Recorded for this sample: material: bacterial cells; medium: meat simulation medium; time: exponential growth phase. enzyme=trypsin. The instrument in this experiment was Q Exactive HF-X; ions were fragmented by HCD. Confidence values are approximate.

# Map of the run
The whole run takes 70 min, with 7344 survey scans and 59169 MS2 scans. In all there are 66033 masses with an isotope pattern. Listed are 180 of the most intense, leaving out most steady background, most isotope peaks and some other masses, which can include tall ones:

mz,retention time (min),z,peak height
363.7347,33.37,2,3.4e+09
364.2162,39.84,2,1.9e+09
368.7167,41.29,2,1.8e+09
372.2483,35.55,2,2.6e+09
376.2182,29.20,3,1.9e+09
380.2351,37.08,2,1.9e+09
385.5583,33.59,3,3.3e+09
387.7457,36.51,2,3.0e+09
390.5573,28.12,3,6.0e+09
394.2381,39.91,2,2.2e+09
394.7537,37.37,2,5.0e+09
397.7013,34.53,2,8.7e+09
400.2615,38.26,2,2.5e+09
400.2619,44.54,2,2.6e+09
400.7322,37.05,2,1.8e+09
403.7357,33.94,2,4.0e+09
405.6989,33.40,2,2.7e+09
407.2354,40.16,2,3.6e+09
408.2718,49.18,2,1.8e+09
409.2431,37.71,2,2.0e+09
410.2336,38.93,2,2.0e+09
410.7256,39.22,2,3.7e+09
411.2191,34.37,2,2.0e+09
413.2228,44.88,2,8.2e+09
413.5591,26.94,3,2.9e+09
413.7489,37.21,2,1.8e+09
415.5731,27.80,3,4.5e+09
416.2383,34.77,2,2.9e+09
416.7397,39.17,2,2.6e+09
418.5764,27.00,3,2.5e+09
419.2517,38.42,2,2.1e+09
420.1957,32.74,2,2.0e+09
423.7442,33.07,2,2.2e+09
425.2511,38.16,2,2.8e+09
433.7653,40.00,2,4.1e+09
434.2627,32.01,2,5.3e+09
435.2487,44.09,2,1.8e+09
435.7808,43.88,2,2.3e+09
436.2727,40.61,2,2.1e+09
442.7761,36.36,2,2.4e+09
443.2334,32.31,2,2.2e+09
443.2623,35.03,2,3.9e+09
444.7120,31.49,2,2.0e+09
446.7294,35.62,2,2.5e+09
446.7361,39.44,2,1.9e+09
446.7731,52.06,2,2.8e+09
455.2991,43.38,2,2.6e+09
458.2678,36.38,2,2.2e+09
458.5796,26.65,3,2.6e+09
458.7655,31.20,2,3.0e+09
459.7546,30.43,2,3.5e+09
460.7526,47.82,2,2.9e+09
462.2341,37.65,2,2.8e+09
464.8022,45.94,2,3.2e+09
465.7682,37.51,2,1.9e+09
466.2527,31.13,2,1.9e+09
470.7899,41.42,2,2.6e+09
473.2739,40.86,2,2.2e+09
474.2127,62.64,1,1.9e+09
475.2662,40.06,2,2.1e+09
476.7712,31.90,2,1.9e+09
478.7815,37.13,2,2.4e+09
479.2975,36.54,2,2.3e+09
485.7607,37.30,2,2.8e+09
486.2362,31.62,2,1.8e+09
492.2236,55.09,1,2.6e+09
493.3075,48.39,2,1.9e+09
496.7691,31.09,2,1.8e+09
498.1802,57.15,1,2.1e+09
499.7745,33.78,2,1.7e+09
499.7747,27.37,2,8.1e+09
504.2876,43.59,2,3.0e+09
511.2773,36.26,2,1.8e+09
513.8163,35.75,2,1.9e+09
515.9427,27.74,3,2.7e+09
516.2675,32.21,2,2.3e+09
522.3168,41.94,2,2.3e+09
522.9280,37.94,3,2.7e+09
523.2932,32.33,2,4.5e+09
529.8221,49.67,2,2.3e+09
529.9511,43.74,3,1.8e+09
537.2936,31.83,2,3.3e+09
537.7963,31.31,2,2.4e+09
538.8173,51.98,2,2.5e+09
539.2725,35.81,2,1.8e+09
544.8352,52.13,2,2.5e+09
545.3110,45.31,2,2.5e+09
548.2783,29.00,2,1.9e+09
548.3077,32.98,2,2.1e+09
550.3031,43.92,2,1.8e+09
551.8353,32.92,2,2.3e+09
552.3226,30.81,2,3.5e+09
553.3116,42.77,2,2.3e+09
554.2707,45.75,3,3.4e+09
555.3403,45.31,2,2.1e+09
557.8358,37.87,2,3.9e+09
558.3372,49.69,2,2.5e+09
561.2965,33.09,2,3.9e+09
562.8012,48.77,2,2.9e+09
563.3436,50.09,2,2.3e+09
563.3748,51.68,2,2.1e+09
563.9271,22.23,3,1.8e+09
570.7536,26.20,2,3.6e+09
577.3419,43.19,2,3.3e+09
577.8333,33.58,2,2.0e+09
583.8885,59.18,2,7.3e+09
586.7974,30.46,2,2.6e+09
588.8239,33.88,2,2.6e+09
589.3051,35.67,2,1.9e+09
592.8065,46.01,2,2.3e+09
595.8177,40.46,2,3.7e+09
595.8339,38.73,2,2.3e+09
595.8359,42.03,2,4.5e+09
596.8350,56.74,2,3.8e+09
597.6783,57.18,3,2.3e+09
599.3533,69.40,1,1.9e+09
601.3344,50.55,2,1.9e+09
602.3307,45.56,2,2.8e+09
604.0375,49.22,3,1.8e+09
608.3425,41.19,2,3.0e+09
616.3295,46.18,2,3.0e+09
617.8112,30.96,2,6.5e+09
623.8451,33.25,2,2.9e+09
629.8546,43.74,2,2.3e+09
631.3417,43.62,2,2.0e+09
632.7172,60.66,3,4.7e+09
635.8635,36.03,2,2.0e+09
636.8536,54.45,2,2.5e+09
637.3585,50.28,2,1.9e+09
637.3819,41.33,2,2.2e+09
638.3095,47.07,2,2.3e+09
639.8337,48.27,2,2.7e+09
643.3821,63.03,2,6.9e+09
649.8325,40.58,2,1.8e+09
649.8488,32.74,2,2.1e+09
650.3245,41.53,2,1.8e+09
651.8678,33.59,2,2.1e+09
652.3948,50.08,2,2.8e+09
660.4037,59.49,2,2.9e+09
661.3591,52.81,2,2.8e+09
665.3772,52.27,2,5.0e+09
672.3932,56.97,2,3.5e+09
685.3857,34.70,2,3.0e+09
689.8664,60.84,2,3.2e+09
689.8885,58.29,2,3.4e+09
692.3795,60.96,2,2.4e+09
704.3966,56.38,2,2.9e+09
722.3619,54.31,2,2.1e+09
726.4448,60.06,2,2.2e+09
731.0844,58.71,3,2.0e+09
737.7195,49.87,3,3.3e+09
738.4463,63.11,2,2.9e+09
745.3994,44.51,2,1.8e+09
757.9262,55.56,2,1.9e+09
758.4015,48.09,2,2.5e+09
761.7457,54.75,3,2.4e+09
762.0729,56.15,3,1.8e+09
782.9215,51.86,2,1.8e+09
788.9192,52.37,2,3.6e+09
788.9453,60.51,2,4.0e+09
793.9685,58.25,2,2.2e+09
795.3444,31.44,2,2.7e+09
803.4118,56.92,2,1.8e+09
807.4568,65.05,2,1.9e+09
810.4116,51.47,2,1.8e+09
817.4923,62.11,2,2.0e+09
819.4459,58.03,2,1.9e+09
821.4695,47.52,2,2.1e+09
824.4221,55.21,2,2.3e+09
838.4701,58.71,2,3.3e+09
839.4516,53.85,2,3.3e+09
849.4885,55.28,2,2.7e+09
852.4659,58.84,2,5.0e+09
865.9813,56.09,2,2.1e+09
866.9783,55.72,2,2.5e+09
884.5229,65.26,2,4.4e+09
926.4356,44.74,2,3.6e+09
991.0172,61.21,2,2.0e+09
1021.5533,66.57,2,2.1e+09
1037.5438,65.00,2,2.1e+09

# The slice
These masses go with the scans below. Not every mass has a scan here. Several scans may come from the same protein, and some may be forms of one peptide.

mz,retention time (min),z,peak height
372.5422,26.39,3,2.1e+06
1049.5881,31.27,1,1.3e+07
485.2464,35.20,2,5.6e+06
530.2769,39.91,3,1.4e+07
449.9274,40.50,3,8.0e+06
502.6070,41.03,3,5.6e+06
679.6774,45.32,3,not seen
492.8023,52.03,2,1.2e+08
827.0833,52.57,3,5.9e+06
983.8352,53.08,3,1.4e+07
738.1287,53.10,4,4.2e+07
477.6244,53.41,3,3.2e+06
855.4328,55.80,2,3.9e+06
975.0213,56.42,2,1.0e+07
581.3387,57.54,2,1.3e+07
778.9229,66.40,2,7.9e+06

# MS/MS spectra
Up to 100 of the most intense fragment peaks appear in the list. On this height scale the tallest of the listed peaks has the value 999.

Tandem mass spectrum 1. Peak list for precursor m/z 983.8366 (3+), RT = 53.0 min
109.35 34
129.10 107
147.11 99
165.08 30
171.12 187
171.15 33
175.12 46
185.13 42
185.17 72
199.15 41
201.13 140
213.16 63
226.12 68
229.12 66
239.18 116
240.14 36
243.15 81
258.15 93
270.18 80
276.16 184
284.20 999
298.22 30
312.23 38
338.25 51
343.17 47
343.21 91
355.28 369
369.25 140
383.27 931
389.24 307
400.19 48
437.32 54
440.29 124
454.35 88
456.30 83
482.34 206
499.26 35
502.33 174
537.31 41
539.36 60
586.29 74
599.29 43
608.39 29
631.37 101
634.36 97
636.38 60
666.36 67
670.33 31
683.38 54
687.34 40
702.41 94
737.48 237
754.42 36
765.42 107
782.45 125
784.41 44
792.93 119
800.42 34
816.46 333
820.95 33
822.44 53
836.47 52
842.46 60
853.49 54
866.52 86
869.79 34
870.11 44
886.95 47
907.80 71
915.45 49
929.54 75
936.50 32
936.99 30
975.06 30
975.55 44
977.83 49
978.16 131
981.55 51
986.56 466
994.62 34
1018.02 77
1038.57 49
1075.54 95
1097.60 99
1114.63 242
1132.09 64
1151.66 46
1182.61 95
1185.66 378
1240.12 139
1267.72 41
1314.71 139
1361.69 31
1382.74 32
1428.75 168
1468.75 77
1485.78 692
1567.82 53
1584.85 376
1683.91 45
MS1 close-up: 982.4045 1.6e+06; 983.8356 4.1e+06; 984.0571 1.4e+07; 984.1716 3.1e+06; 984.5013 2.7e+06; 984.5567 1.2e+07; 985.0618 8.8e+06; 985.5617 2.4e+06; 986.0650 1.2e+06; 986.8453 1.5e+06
First choice: DINKDTIDYVENFDGSEKEPAILPAR
Confidence in the match: probable, 90%
Not ruled out: none
From: DNA gyrase subunit A (gyrA, A0A2X0Q2P5)
Marked peaks: 175.12: y1, 201.13: a2, 229.12: b2, 343.17: b3, 343.21: y3, 456.30: y4, 586.29: b5, 634.36: y12(2+), 687.34: b6, 737.48: y7, 765.42: y14(2+), 800.42: b7, 822.44: y15(2+), 866.52: y8, 869.79: y23(3+), 886.95: y16(2+), 907.80: y24(3+), 915.45: b8, 936.50: y17(2+), 977.83: p-H2O(3+), 978.16: p-NH3(3+), 994.62: y9, 1018.02: y18(2+), 1075.54: y19(2+), 1132.09: y20(2+), 1182.61: y21(2+), 1240.12: y22(2+), 1267.72: y12, 1382.74: y13

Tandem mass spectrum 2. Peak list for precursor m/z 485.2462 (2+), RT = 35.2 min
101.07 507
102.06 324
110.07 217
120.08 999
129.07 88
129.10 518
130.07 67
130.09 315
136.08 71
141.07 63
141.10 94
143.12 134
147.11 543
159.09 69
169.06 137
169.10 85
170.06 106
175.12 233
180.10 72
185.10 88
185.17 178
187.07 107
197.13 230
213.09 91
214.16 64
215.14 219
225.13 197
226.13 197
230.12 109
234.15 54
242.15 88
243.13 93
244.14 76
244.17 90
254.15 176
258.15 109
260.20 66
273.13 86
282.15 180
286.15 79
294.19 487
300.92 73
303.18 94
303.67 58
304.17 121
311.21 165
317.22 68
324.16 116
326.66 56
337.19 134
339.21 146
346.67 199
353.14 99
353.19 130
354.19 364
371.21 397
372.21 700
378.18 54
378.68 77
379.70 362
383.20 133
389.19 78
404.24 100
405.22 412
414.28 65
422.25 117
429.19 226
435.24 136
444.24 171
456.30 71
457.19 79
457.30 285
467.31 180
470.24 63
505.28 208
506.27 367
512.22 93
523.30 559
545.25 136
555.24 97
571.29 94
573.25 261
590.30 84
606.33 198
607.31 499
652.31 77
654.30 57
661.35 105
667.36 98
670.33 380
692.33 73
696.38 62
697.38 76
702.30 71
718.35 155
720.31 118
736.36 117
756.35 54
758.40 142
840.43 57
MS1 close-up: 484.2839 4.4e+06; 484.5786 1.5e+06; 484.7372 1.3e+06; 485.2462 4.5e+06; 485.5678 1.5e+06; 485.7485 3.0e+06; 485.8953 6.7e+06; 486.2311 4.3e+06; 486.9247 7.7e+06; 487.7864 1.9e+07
First choice: EGLM[Oxidation]TQFK
Confidence in the match: secure, 99%
Not ruled out: none
From: DNA gyrase subunit A (gyrA, A0A2X0Q2P5)
Marked peaks: 101.07: immonium Q, 102.06: a1, 120.08: immonium F, 129.10: y1-H2O, 130.09: y1-NH3, 147.11: y1, 169.06: b2-H2O, 187.07: b2, 282.15: b3-H2O, 294.19: y2, 326.66: y5-H2O(2+), 383.20: b4-CH4SO, 404.24: y3-H2O, 405.22: y3-NH3, 422.25: y3, 429.19: b4-H2O, 505.28: y4-H2O, 506.27: y4-NH3, 523.30: y4, 606.33: y5-CH4SO, 670.33: y5

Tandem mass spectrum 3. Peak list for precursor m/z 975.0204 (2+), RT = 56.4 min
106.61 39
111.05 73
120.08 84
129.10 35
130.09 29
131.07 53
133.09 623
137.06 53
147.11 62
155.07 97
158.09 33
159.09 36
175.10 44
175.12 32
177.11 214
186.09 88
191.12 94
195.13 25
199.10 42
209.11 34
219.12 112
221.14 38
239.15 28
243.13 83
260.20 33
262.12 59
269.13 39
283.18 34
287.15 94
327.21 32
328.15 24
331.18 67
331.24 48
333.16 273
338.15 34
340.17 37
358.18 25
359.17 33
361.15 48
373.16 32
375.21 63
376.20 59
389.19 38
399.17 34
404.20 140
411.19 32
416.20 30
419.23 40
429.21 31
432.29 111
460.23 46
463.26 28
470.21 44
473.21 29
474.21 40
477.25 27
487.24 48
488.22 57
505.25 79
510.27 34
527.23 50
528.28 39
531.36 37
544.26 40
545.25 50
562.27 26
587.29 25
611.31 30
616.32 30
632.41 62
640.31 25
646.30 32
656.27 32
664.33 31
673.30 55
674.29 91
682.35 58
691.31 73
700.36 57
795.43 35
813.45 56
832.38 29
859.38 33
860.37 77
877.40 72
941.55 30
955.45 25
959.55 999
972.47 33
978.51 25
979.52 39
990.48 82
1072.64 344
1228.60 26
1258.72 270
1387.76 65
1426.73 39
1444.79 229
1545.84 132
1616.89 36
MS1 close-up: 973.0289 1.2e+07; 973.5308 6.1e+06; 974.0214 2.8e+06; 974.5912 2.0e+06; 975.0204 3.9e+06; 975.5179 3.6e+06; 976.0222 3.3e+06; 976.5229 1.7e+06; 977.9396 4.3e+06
First choice: AFNATGEWLPTETVTAIK
Confidence in the match: secure, 99%
Not ruled out: none
From: Isocitrate dehydrogenase [NADP] (icd, A0A1D2KYG9)
Marked peaks: 120.08: immonium F, 129.10: y1-H2O, 130.09: y1-NH3, 147.11: y1, 158.09: NA-CO internal, 159.09: immonium W, 186.09: NA internal, 191.12: a2, 219.12: b2, 260.20: y2, 262.12: FN internal, 328.15: PTE internal, 331.24: y3, 333.16: b3, 373.16: GEW internal, 376.20: a4, 404.20: b4, 429.21: PTET internal, 432.29: y4, 474.21: TGEW internal, 477.25: a5, 487.24: b5-H2O, 488.22: b5-NH3, 505.25: b5, 528.28: PTETV internal, 531.36: y5, 544.26: b6-H2O, 545.25: b6-NH3, 562.27: b6, 632.41: y6, 673.30: b7-H2O, 674.29: b7-NH3, 691.31: b7, 859.38: b8-H2O, 860.37: b8-NH3, 877.40: b8, 941.55: y9-H2O, 959.55: y9, 972.47: b9-H2O, 990.48: b9, 1072.64: y10, 1258.72: y11, 1387.76: y12, 1444.79: y13, 1545.84: y14

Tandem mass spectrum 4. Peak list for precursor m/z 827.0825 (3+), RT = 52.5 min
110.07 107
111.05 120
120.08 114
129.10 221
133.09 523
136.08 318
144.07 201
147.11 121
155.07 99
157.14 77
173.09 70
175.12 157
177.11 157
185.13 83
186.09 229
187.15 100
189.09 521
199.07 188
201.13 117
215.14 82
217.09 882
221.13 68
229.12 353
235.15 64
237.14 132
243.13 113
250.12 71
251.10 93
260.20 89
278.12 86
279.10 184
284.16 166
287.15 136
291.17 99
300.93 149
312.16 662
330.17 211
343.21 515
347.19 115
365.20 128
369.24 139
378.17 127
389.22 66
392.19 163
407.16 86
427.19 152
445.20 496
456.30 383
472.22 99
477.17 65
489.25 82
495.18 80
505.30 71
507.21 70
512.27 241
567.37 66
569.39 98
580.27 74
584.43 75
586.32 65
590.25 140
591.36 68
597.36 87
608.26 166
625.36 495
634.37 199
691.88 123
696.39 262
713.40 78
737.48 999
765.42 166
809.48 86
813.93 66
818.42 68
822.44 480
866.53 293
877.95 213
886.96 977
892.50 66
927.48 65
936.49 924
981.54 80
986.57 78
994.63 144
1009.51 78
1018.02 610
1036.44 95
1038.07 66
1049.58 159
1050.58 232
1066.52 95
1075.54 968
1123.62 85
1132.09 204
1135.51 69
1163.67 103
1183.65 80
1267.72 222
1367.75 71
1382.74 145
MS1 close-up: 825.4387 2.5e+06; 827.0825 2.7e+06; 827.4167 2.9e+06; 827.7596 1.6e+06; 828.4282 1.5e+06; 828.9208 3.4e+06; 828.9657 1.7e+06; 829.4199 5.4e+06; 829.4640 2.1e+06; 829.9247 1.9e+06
Against scan 1, the neutral mass is about 470.26 Da lighter. The peaks in common include that scan's y13, y14(2+), y15(2+), y16(2+), y17(2+), y18(2+), y19(2+) and y20(2+). Shifted by that mass: that scan's b6 to 217.09 (b2 here), b7 to 330.17 (b3 here), b8 to 445.20 (b4 here).
First choice: DTIDYVENFDGSEKEPAILPAR
Confidence in the match: secure, 99%
Not ruled out: none
From: DNA gyrase subunit A (gyrA, A0A2X0Q2P5)
Marked peaks: 120.08: immonium F, 136.08: immonium Y, 157.14: AI-CO internal, 175.12: y1, 185.13: AI internal, 187.15: TI-CO internal, 189.09: a2, 199.07: b2-H2O, 201.13: ID-CO internal, 215.14: TI internal, 217.09: b2, 229.12: ID internal, 251.10: DY-CO internal, 279.10: DY internal, 312.16: b3-H2O, 330.17: b3, 343.21: y3, 369.24: y7(2+), 378.17: DYV internal, 392.19: IDY internal, 407.16: FDGS internal, 427.19: b4-H2O, 445.20: b4, 456.30: y4, 507.21: DYVE internal, 569.39: y5, 580.27: a5, 590.25: b5-H2O, 608.26: b5, 625.36: y12-H2O(2+), 634.37: y12(2+), 691.88: y13(2+), 737.48: y7, 765.42: y14(2+), 813.93: y15-NH3(2+), 822.44: y15(2+), 866.53: y8, 877.95: y16-H2O(2+), 886.96: y16(2+), 927.48: y17-H2O(2+), 936.49: y17(2+), 994.63: y9, 1009.51: y18-NH3(2+), 1018.02: y18(2+), 1075.54: y19(2+), 1132.09: y20(2+), 1267.72: y12, 1382.74: y13

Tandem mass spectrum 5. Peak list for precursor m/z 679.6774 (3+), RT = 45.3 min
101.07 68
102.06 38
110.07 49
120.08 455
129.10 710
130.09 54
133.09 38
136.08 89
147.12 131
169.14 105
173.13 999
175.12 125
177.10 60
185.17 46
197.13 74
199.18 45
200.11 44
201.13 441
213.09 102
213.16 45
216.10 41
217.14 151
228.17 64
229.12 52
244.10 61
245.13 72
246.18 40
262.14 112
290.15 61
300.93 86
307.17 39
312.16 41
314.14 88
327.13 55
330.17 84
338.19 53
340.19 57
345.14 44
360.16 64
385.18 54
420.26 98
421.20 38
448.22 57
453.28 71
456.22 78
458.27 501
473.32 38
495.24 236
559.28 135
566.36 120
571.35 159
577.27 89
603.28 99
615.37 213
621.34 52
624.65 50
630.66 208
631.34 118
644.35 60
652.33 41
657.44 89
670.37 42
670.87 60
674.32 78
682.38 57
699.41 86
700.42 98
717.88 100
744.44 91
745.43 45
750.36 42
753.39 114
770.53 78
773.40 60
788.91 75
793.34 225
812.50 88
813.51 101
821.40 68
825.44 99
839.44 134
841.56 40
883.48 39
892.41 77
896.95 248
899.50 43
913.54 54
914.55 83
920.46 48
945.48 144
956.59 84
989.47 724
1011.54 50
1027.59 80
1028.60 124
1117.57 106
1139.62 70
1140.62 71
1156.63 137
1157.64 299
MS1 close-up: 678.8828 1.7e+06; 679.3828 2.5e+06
First choice: FPDTAAFAVKPVSEEGSER
Confidence in the match: secure, 99%
Not ruled out: none
From: Isocitrate dehydrogenase [NADP] (icd, A0A1D2KYG9)
Marked peaks: 102.06: immonium E, 120.08: immonium F, 175.12: y1, 216.10: y4-NH3(2+), 217.14: a2, 245.13: b2, 290.15: AAF internal, 314.14: PDT internal, 345.14: y6-NH3(2+), 360.16: b3, 385.18: PDTA internal, 448.22: y4, 495.24: y9(2+), 559.28: y10(2+), 577.27: y5, 603.28: b6, 630.66: y18(3+), 717.88: y13(2+), 750.36: b7, 753.39: y14(2+), 788.91: y15(2+), 793.34: y7, 821.40: b8, 839.44: y16(2+), 892.41: y8, 896.95: y17(2+), 920.46: b9, 945.48: y18(2+), 989.47: y9, 1117.57: y10

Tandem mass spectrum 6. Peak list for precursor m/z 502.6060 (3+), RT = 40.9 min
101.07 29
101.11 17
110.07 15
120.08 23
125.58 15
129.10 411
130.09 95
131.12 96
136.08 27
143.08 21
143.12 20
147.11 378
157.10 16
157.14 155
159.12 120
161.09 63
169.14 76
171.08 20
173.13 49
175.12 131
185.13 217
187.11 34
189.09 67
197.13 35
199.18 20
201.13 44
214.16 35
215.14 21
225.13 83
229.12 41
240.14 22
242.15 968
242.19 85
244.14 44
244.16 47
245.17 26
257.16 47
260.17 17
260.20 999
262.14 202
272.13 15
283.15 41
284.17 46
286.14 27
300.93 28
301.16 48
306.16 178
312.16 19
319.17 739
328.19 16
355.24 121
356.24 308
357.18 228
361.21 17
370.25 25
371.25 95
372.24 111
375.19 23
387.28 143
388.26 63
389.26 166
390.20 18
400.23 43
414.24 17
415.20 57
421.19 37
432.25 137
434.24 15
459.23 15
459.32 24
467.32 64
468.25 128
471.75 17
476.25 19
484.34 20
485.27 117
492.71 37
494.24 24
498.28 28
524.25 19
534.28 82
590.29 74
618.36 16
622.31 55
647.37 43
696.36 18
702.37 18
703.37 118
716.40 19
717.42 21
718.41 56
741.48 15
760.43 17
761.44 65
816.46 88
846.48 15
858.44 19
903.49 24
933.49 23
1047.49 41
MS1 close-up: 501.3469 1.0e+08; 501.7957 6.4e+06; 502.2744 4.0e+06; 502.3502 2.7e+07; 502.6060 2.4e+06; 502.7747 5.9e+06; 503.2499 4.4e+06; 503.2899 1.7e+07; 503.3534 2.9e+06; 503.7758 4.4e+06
First choice: LSDKQSQAILDMR with an M+1 precursor
Confidence in the match: probable, 90%
Not ruled out: none
From: DNA gyrase subunit A (gyrA, A0A2X0Q2P5)
Marked peaks: 101.07: immonium Q, 101.11: immonium K, 173.13: a2, 175.12: y1, 201.13: b2, 306.16: y2, 421.19: y3, 534.28: y4, 647.37: y5, 696.36: y12(2+), 718.41: y6, 858.44: b8, 933.49: y8

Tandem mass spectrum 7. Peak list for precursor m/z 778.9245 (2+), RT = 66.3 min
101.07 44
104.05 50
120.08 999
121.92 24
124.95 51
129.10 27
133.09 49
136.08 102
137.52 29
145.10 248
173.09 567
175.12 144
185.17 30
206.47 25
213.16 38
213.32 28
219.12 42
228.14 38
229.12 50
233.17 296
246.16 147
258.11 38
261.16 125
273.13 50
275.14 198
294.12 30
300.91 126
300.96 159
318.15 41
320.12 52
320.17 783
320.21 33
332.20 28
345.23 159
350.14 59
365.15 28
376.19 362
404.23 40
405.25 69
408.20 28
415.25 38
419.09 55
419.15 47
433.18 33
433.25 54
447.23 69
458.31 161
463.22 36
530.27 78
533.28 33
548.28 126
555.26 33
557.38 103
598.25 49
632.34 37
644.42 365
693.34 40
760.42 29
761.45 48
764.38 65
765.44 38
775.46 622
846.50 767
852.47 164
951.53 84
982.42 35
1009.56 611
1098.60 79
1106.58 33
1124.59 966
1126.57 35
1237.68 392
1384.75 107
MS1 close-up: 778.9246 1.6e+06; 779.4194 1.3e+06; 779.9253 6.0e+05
First choice: TAFLDYAMSVIVAR
Confidence in the match: secure, 99%
Not ruled out: none
From: DNA gyrase subunit A (gyrA, A0A2X0Q2P5)
Marked peaks: 104.05: immonium M, 120.08: immonium F, 136.08: immonium Y, 145.10: a2, 173.09: b2, 175.12: y1, 185.17: VI-CO internal, 213.16: VI internal, 219.12: AF internal, 229.12: LD internal, 233.17: FL-CO internal, 246.16: y2, 261.16: FL internal, 318.15: MSV internal, 320.17: b3, 332.20: AFL internal, 345.23: y3, 350.14: DYA internal, 376.19: FLD internal, 405.25: a4, 433.25: b4, 447.23: AFLD internal, 458.31: y4, 463.22: LDYA internal, 530.27: b5-H2O, 548.28: b5, 557.38: y5, 644.42: y6, 693.34: b6-H2O, 764.38: b7-H2O, 775.46: y7, 846.50: y8, 1009.56: y9, 1106.58: y10-H2O, 1124.59: y10, 1237.68: y11, 1384.75: y12

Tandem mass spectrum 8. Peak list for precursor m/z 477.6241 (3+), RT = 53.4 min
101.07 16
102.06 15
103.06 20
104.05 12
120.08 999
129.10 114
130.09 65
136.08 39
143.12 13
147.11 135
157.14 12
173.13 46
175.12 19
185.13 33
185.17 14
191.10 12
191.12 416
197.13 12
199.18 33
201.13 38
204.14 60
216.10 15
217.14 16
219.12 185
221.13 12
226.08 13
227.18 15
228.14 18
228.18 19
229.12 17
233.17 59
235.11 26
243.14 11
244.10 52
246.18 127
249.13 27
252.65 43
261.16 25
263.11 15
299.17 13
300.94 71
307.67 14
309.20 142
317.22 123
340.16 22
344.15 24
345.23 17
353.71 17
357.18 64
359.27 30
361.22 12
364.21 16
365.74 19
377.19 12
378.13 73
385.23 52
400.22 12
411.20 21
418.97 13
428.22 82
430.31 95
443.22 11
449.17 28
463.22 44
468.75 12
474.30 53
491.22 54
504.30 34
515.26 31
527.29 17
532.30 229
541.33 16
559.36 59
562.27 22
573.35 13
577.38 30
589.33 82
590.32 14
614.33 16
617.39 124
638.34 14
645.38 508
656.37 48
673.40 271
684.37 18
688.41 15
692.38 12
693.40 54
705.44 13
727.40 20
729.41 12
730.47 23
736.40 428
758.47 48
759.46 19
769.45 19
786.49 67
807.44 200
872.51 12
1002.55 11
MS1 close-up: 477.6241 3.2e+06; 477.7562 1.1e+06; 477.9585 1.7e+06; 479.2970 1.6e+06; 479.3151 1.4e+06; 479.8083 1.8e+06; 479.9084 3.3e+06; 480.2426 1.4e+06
First choice: LRDFLINELAVK
Confidence in the match: secure, 99%
Not ruled out: none
From: Isocitrate dehydrogenase [NADP] (icd, A0A1D2KYG9)
Marked peaks: 102.06: immonium E, 120.08: immonium F, 129.10: y1-H2O, 130.09: y1-NH3, 147.11: y1, 157.14: LA-CO internal, 185.13: LA internal, 199.18: LI-CO internal, 216.10: NE-CO internal, 226.08: NE-H2O internal, 227.18: LI internal, 228.14: IN internal, 228.18: y2-H2O, 233.17: FL-CO internal, 235.11: DF-CO internal, 243.14: EL internal, 244.10: NE internal, 246.18: y2, 261.16: FL internal, 263.11: DF internal, 317.22: y3, 357.18: INE internal, 385.23: b3, 428.22: NELA internal, 430.31: y4, 504.30: a4, 532.30: b4, 559.36: y5, 617.39: a5, 645.38: b5, 656.37: y6-NH3, 673.40: y6, 730.47: a6, 758.47: b6, 769.45: y7-NH3, 786.49: y7, 872.51: b7

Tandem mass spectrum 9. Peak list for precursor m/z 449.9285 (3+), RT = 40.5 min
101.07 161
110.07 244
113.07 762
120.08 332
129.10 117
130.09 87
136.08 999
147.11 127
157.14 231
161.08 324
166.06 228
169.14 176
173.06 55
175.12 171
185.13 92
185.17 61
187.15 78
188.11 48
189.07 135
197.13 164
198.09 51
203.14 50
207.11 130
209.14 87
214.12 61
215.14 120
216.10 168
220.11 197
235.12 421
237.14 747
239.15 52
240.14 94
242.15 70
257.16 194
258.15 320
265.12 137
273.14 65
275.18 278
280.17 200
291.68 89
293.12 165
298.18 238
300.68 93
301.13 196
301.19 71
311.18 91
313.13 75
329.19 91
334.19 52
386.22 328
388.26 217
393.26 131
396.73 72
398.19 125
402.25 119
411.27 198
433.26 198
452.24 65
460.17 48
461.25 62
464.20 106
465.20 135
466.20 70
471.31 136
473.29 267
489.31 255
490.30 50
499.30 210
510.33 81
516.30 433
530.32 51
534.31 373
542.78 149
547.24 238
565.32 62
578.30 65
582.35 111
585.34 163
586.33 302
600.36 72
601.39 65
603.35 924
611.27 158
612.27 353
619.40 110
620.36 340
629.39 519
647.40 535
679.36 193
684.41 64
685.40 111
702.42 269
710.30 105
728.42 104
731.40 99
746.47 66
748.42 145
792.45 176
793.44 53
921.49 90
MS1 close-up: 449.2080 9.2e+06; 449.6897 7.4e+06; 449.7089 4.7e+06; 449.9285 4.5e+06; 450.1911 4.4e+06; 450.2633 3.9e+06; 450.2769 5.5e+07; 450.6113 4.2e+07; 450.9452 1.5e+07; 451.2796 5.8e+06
First choice: RTQLTQFANIR
Confidence in the match: probable, 90%
Not ruled out: none
From: DNA gyrase subunit A (gyrA, A0A2X0Q2P5)
Marked peaks: 101.07: immonium Q, 120.08: immonium F, 175.12: y1, 291.68: b5-H2O(2+), 300.68: b5(2+), 386.22: b3, 402.25: y3, 471.31: a4, 473.29: y4, 499.30: b4, 582.35: b5-H2O, 600.36: b5, 620.36: y5, 728.42: b6, 731.40: y6-NH3, 748.42: y6

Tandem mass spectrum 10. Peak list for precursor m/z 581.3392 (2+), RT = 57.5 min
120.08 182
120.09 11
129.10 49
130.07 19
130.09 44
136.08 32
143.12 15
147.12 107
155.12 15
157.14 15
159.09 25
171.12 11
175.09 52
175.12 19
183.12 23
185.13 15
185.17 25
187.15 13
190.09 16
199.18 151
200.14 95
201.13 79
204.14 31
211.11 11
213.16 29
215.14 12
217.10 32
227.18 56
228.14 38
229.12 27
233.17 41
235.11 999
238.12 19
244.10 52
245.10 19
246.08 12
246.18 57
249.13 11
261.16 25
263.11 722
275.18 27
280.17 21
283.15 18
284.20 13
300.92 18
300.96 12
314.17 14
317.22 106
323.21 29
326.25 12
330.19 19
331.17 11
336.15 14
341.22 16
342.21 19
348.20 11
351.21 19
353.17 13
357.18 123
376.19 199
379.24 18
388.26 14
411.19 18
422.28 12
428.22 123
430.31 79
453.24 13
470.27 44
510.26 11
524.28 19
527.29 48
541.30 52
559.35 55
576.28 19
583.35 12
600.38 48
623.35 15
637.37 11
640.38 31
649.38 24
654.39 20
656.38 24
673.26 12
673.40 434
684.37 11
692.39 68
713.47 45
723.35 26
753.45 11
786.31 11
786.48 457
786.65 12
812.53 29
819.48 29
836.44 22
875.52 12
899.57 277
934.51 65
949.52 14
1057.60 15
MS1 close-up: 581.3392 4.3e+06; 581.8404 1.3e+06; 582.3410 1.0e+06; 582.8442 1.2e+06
Against scan 8, this peptide measures about 269.19 Da lighter. The peaks in common include that scan's y1, y2, y3, y4, y5, y6 and y7. Shifted by that mass: scan 8's b4 to 263.11 (b2 here), b5 to 376.19 (b3 here).
First choice: DFLINELAVK
Confidence in the match: secure, 99%
Not ruled out: none
From: Isocitrate dehydrogenase [NADP] (icd, A0A1D2KYG9)
Marked peaks: 120.08: immonium F, 129.10: y1-H2O, 130.09: y1-NH3, 143.12: AV-CO internal, 147.12: y1, 157.14: LA-CO internal, 171.12: AV internal, 185.13: LA internal, 199.18: LI-CO internal, 200.14: IN-CO internal, 227.18: LI internal, 228.14: IN internal, 233.17: FL-CO internal, 235.11: a2, 244.10: NE internal, 245.10: b2-H2O, 246.18: y2, 261.16: FL internal, 263.11: b2, 284.20: LAV internal, 314.17: ELA internal, 317.22: y3, 341.22: LIN internal, 348.20: a3, 357.18: INE internal, 376.19: b3, 428.22: NELA internal, 430.31: y4, 470.27: LINE internal, 559.35: y5, 656.38: y6-NH3, 673.40: y6, 786.48: y7, 899.57: y8

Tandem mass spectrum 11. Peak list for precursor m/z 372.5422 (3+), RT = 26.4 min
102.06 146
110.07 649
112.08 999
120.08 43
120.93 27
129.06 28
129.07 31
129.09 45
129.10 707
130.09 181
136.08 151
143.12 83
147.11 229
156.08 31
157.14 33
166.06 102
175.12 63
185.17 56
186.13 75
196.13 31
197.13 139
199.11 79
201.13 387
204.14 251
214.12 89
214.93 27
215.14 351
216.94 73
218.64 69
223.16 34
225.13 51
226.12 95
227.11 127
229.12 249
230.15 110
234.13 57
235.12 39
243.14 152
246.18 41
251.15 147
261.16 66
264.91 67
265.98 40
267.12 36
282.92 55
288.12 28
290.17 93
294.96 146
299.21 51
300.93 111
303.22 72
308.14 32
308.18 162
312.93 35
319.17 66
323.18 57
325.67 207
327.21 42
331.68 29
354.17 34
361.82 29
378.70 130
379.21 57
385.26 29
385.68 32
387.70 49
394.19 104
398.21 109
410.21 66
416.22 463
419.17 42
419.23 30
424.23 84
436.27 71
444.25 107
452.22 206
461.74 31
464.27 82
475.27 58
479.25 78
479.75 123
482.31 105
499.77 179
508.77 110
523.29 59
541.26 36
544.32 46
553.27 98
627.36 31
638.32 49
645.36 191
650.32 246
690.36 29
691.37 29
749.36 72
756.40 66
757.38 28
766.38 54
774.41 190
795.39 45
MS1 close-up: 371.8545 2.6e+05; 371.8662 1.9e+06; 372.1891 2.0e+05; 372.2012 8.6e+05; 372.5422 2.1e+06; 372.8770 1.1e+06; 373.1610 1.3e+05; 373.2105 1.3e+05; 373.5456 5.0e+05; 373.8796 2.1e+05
First choice: VEIETKPN[Deamidated]GK
Confidence in the match: secure, 99%
Not ruled out: none
From: DNA gyrase subunit A (gyrA, A0A2X0Q2P5)
Marked peaks: 102.06: immonium E, 129.10: y1-H2O, 130.09: y1-NH3, 147.11: y1, 186.13: y2-H2O, 201.13: a2, 204.14: y2, 229.12: b2, 319.17: y3, 323.18: y6(2+), 327.21: TKP internal, 378.70: y7-H2O(2+), 398.21: y4-H2O, 416.22: y4, 444.25: y8(2+), 499.77: y9-H2O(2+), 508.77: y9(2+), 544.32: y5, 627.36: y6-H2O, 645.36: y6, 756.40: y7-H2O, 757.38: y7-NH3, 774.41: y7

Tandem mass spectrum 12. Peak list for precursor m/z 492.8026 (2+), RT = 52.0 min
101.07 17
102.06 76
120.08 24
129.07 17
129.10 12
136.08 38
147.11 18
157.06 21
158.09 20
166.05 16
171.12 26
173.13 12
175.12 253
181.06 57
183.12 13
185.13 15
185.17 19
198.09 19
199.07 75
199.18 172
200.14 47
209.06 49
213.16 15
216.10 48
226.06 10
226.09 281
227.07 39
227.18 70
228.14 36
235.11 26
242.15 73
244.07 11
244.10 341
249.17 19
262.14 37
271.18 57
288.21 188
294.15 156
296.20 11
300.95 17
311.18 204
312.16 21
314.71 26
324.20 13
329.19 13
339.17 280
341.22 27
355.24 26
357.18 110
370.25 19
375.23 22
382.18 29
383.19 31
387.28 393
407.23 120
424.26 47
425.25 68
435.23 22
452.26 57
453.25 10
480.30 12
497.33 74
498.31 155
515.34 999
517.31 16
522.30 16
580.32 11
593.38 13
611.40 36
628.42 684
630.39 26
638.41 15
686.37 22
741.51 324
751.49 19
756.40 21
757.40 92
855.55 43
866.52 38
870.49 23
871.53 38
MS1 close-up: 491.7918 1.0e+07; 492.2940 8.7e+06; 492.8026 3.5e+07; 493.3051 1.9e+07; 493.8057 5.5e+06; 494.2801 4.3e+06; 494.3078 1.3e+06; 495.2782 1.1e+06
First choice: ENLLQVIR
Confidence in the match: secure, 99%
Not ruled out: none
From: DNA gyrase subunit A (gyrA, A0A2X0Q2P5)
Marked peaks: 101.07: immonium Q, 102.06: a1, 158.09: y1-NH3, 175.12: y1, 185.17: VI-CO internal, 199.18: LL-CO internal, 200.14: NL-CO internal, 213.16: VI internal, 216.10: a2, 226.09: b2-H2O, 227.07: b2-NH3, 227.18: LL internal, 228.14: NL internal, 242.15: LQ internal, 244.10: b2, 271.18: y2-NH3, 288.21: y2, 314.71: y5(2+), 329.19: a3, 339.17: b3-H2O, 341.22: NLL internal, 355.24: LLQ internal, 357.18: b3, 370.25: y3-NH3, 387.28: y3, 452.26: b4-H2O, 497.33: y4-H2O, 498.31: y4-NH3, 515.34: y4, 580.32: b5-H2O, 611.40: y5-NH3, 628.42: y5, 741.51: y6, 855.55: y7

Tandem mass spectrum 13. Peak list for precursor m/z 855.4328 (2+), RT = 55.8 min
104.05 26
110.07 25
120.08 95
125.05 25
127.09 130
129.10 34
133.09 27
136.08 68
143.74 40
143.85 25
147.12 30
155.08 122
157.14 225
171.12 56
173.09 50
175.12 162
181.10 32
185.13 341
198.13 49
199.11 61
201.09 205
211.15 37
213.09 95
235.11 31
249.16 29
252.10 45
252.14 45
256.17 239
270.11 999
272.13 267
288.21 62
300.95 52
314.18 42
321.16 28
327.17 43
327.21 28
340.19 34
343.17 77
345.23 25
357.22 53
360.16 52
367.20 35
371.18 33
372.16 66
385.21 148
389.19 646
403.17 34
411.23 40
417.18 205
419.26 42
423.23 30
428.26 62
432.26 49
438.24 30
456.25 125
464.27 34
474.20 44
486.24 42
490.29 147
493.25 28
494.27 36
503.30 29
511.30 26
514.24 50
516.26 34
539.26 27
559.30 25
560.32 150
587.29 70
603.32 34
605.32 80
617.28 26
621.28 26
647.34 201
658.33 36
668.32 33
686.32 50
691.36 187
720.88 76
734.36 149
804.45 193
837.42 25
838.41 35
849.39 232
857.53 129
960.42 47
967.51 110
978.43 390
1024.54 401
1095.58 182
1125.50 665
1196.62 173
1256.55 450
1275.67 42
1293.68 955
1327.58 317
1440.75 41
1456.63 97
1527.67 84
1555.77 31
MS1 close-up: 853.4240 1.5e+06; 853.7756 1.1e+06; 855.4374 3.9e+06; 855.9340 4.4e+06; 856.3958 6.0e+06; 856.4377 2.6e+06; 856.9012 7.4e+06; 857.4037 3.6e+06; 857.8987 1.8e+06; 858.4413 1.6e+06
First choice: GPDFPTAGYIMGASGIR
Confidence in the match: secure, 99%
Not ruled out: none
From: DNA gyrase subunit A (gyrA, A0A2X0Q2P5)
Marked peaks: 104.05: immonium M, 120.08: immonium F, 127.09: a2, 136.08: immonium Y, 155.08: b2, 171.12: GI internal, 173.09: TA internal, 175.12: y1, 181.10: PT-H2O internal, 199.11: PT internal, 213.09: PD internal, 252.10: b3-H2O, 270.11: b3, 288.21: y2, 327.17: PTAG internal, 345.23: y3, 360.16: PDF internal, 389.19: a4, 417.18: b4, 432.26: y4, 486.24: a5, 503.30: y5, 514.24: b5, 560.32: y6, 603.32: PTAGYI internal, 647.34: y13(2+), 658.33: a7, 668.32: b7-H2O, 686.32: b7, 691.36: y7, 720.88: y14(2+), 804.45: y8, 967.51: y9, 1024.54: y10, 1095.58: y11, 1196.62: y12, 1275.67: y13-H2O, 1293.68: y13, 1440.75: y14, 1555.77: y15
Probably mixed in: ALAEAMFEDEDAMIR [z=2] - 185.13: b2, 256.17: b3, 385.21: b4, 456.25: b5, 587.29: b6, 605.32: y5, 734.36: b7, 849.39: y7, 978.43: b9, 1125.50: y9, 1256.55: y10, 1327.58: y11, 1456.63: y12, 1527.67: y13

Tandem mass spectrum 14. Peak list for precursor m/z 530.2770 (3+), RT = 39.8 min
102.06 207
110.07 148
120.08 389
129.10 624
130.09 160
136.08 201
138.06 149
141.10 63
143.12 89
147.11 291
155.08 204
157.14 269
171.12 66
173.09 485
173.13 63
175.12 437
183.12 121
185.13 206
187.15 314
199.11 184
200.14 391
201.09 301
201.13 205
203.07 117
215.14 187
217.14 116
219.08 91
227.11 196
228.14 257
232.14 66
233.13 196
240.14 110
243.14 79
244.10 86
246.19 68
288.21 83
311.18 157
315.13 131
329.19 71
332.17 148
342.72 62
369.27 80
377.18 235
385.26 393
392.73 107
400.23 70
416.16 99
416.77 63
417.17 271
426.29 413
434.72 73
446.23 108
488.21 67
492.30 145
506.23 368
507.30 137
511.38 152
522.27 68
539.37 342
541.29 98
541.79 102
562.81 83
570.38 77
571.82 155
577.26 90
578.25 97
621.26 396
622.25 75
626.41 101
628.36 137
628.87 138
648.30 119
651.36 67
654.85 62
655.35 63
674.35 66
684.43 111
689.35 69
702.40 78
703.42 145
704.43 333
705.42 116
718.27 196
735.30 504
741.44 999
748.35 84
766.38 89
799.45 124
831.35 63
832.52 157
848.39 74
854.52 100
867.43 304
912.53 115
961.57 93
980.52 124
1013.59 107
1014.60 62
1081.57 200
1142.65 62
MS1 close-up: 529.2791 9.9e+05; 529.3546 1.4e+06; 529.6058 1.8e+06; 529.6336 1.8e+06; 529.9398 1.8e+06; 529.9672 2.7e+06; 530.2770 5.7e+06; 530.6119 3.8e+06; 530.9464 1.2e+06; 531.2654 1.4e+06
First choice: RIVGISDLNDESDR
Confidence in the match: secure, 99%
Not ruled out: none
From: DNA gyrase subunit A (gyrA, A0A2X0Q2P5)
Marked peaks: 102.06: immonium E, 175.12: y1, 369.27: b3, 377.18: y3, 426.29: b4, 488.21: y4-H2O, 506.23: y4, 511.38: a5, 539.37: b5, 621.26: y5, 626.41: b6, 718.27: y6-NH3, 735.30: y6, 741.44: b7, 831.35: y7-NH3, 848.39: y7, 854.52: b8

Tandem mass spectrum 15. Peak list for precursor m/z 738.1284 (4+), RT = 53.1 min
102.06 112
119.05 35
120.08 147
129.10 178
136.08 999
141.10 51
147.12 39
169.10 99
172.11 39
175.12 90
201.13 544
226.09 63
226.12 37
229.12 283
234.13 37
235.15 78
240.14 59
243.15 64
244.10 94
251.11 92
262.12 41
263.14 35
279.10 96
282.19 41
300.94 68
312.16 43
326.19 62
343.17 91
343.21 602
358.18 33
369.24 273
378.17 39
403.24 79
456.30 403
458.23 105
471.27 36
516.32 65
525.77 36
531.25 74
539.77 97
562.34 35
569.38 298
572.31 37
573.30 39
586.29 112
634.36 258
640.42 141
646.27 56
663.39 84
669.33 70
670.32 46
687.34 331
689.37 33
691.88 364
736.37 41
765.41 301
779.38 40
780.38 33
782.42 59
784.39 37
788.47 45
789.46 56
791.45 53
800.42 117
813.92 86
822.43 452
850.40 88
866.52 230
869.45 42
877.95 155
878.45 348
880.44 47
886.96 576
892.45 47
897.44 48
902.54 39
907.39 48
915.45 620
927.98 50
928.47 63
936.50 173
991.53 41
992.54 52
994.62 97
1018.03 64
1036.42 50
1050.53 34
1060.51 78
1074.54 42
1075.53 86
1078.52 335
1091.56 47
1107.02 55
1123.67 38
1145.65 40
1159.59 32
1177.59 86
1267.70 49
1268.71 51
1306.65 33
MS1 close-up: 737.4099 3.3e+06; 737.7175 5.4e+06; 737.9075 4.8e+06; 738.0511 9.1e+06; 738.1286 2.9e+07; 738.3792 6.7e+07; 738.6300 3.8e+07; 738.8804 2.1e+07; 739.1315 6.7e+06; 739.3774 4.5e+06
The same neutral mass as scan 1, at another charge and at about the same time. The peaks in common include that scan's y9, y12(2+), y14(2+), y15(2+), y16(2+), y17(2+), y18(2+) and y19(2+).
First choice: DINKDTIDYVENFDGSEKEPAILPAR
Confidence in the match: secure, 99%
Not ruled out: none
From: DNA gyrase subunit A (gyrA, A0A2X0Q2P5)
Marked peaks: 102.06: immonium E, 120.08: immonium F, 136.08: immonium Y, 141.10: PA-CO internal, 169.10: PA internal, 172.11: y3(2+), 175.12: y1, 201.13: a2, 226.09: EN-H2O internal, 229.12: b2, 234.13: NF-CO internal, 235.15: YV-CO internal, 243.15: NK internal, 244.10: EN internal, 251.11: DY-CO internal, 262.12: NF internal, 263.14: YV internal, 279.10: DY internal, 282.19: PAI internal, 326.19: y3-NH3, 343.17: b3, 343.21: y3, 358.18: NKD internal, 369.24: y7(2+), 378.17: DYV internal, 456.30: y4, 458.23: b8(2+), 471.27: b4, 531.25: b9-NH3(2+), 539.77: b9(2+), 562.34: y10(2+), 569.38: y5, 586.29: b5, 634.36: y12(2+), 640.42: y6, 669.33: b6-H2O, 670.32: b6-NH3, 687.34: b6, 691.88: y13(2+), 765.41: y14(2+), 782.42: b7-H2O, 800.42: b7, 813.92: y15-NH3(2+), 822.43: y15(2+), 866.52: y8, 877.95: y16-H2O(2+), 878.45: y16-NH3(2+), 886.96: y16(2+), 897.44: b8-H2O, 915.45: b8, 927.98: y17-NH3(2+), 928.47: y17-NH3(2+) iso1, 936.50: y17(2+), 994.62: y9, 1018.03: y18(2+), 1050.53: a9, 1060.51: b9-H2O, 1075.53: y19(2+), 1078.52: b9, 1107.02: b19(2+), 1123.67: y10, 1159.59: b10-H2O, 1177.59: b10
Probably mixed in: LGEHNIDVLEGNEQFINAAK [z=3] - 147.12: y1, 403.24: y4, 516.32: y5, 663.39: y6, 779.38: b7, 791.45: y7, 991.53: b9, 1091.56: y10

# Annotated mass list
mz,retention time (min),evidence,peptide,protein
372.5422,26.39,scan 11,VEIETKPN[Deamidated]GK,gyrA
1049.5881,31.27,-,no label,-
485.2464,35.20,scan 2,EGLM[Oxidation]TQFK,gyrA
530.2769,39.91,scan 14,RIVGISDLNDESDR,gyrA
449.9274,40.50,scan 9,RTQLTQFANIR,gyrA
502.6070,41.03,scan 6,LSDKQSQAILDMR with an M+1 precursor,gyrA
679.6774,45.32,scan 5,FPDTAAFAVKPVSEEGSER,icd
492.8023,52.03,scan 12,ENLLQVIR,gyrA
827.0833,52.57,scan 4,DTIDYVENFDGSEKEPAILPAR,gyrA
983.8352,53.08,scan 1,DINKDTIDYVENFDGSEKEPAILPAR,gyrA
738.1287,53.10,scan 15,DINKDTIDYVENFDGSEKEPAILPAR,gyrA
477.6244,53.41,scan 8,LRDFLINELAVK,icd
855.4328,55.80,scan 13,GPDFPTAGYIMGASGIR,gyrA
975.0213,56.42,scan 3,AFNATGEWLPTETVTAIK,icd
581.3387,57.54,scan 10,DFLINELAVK,icd
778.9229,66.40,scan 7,TAFLDYAMSVIVAR,gyrA

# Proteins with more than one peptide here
- Scans 1, 2, 4, 6, 7, 9, 11, 12, 13, 14 and 15: 10 peptides of DNA gyrase subunit A (gyrA, A0A2X0Q2P5). These scans cover residues 20-33, 138-163, 215-231, 247-256, 285-298, 408-428, 462-469 and 624-634 of its 847 residues.
- Scans 3, 5, 8 and 10: 4 peptides of Isocitrate dehydrogenase [NADP] (icd, A0A1D2KYG9). These scans cover residues 66-83, 165-176 and 180-198 of its 422 residues.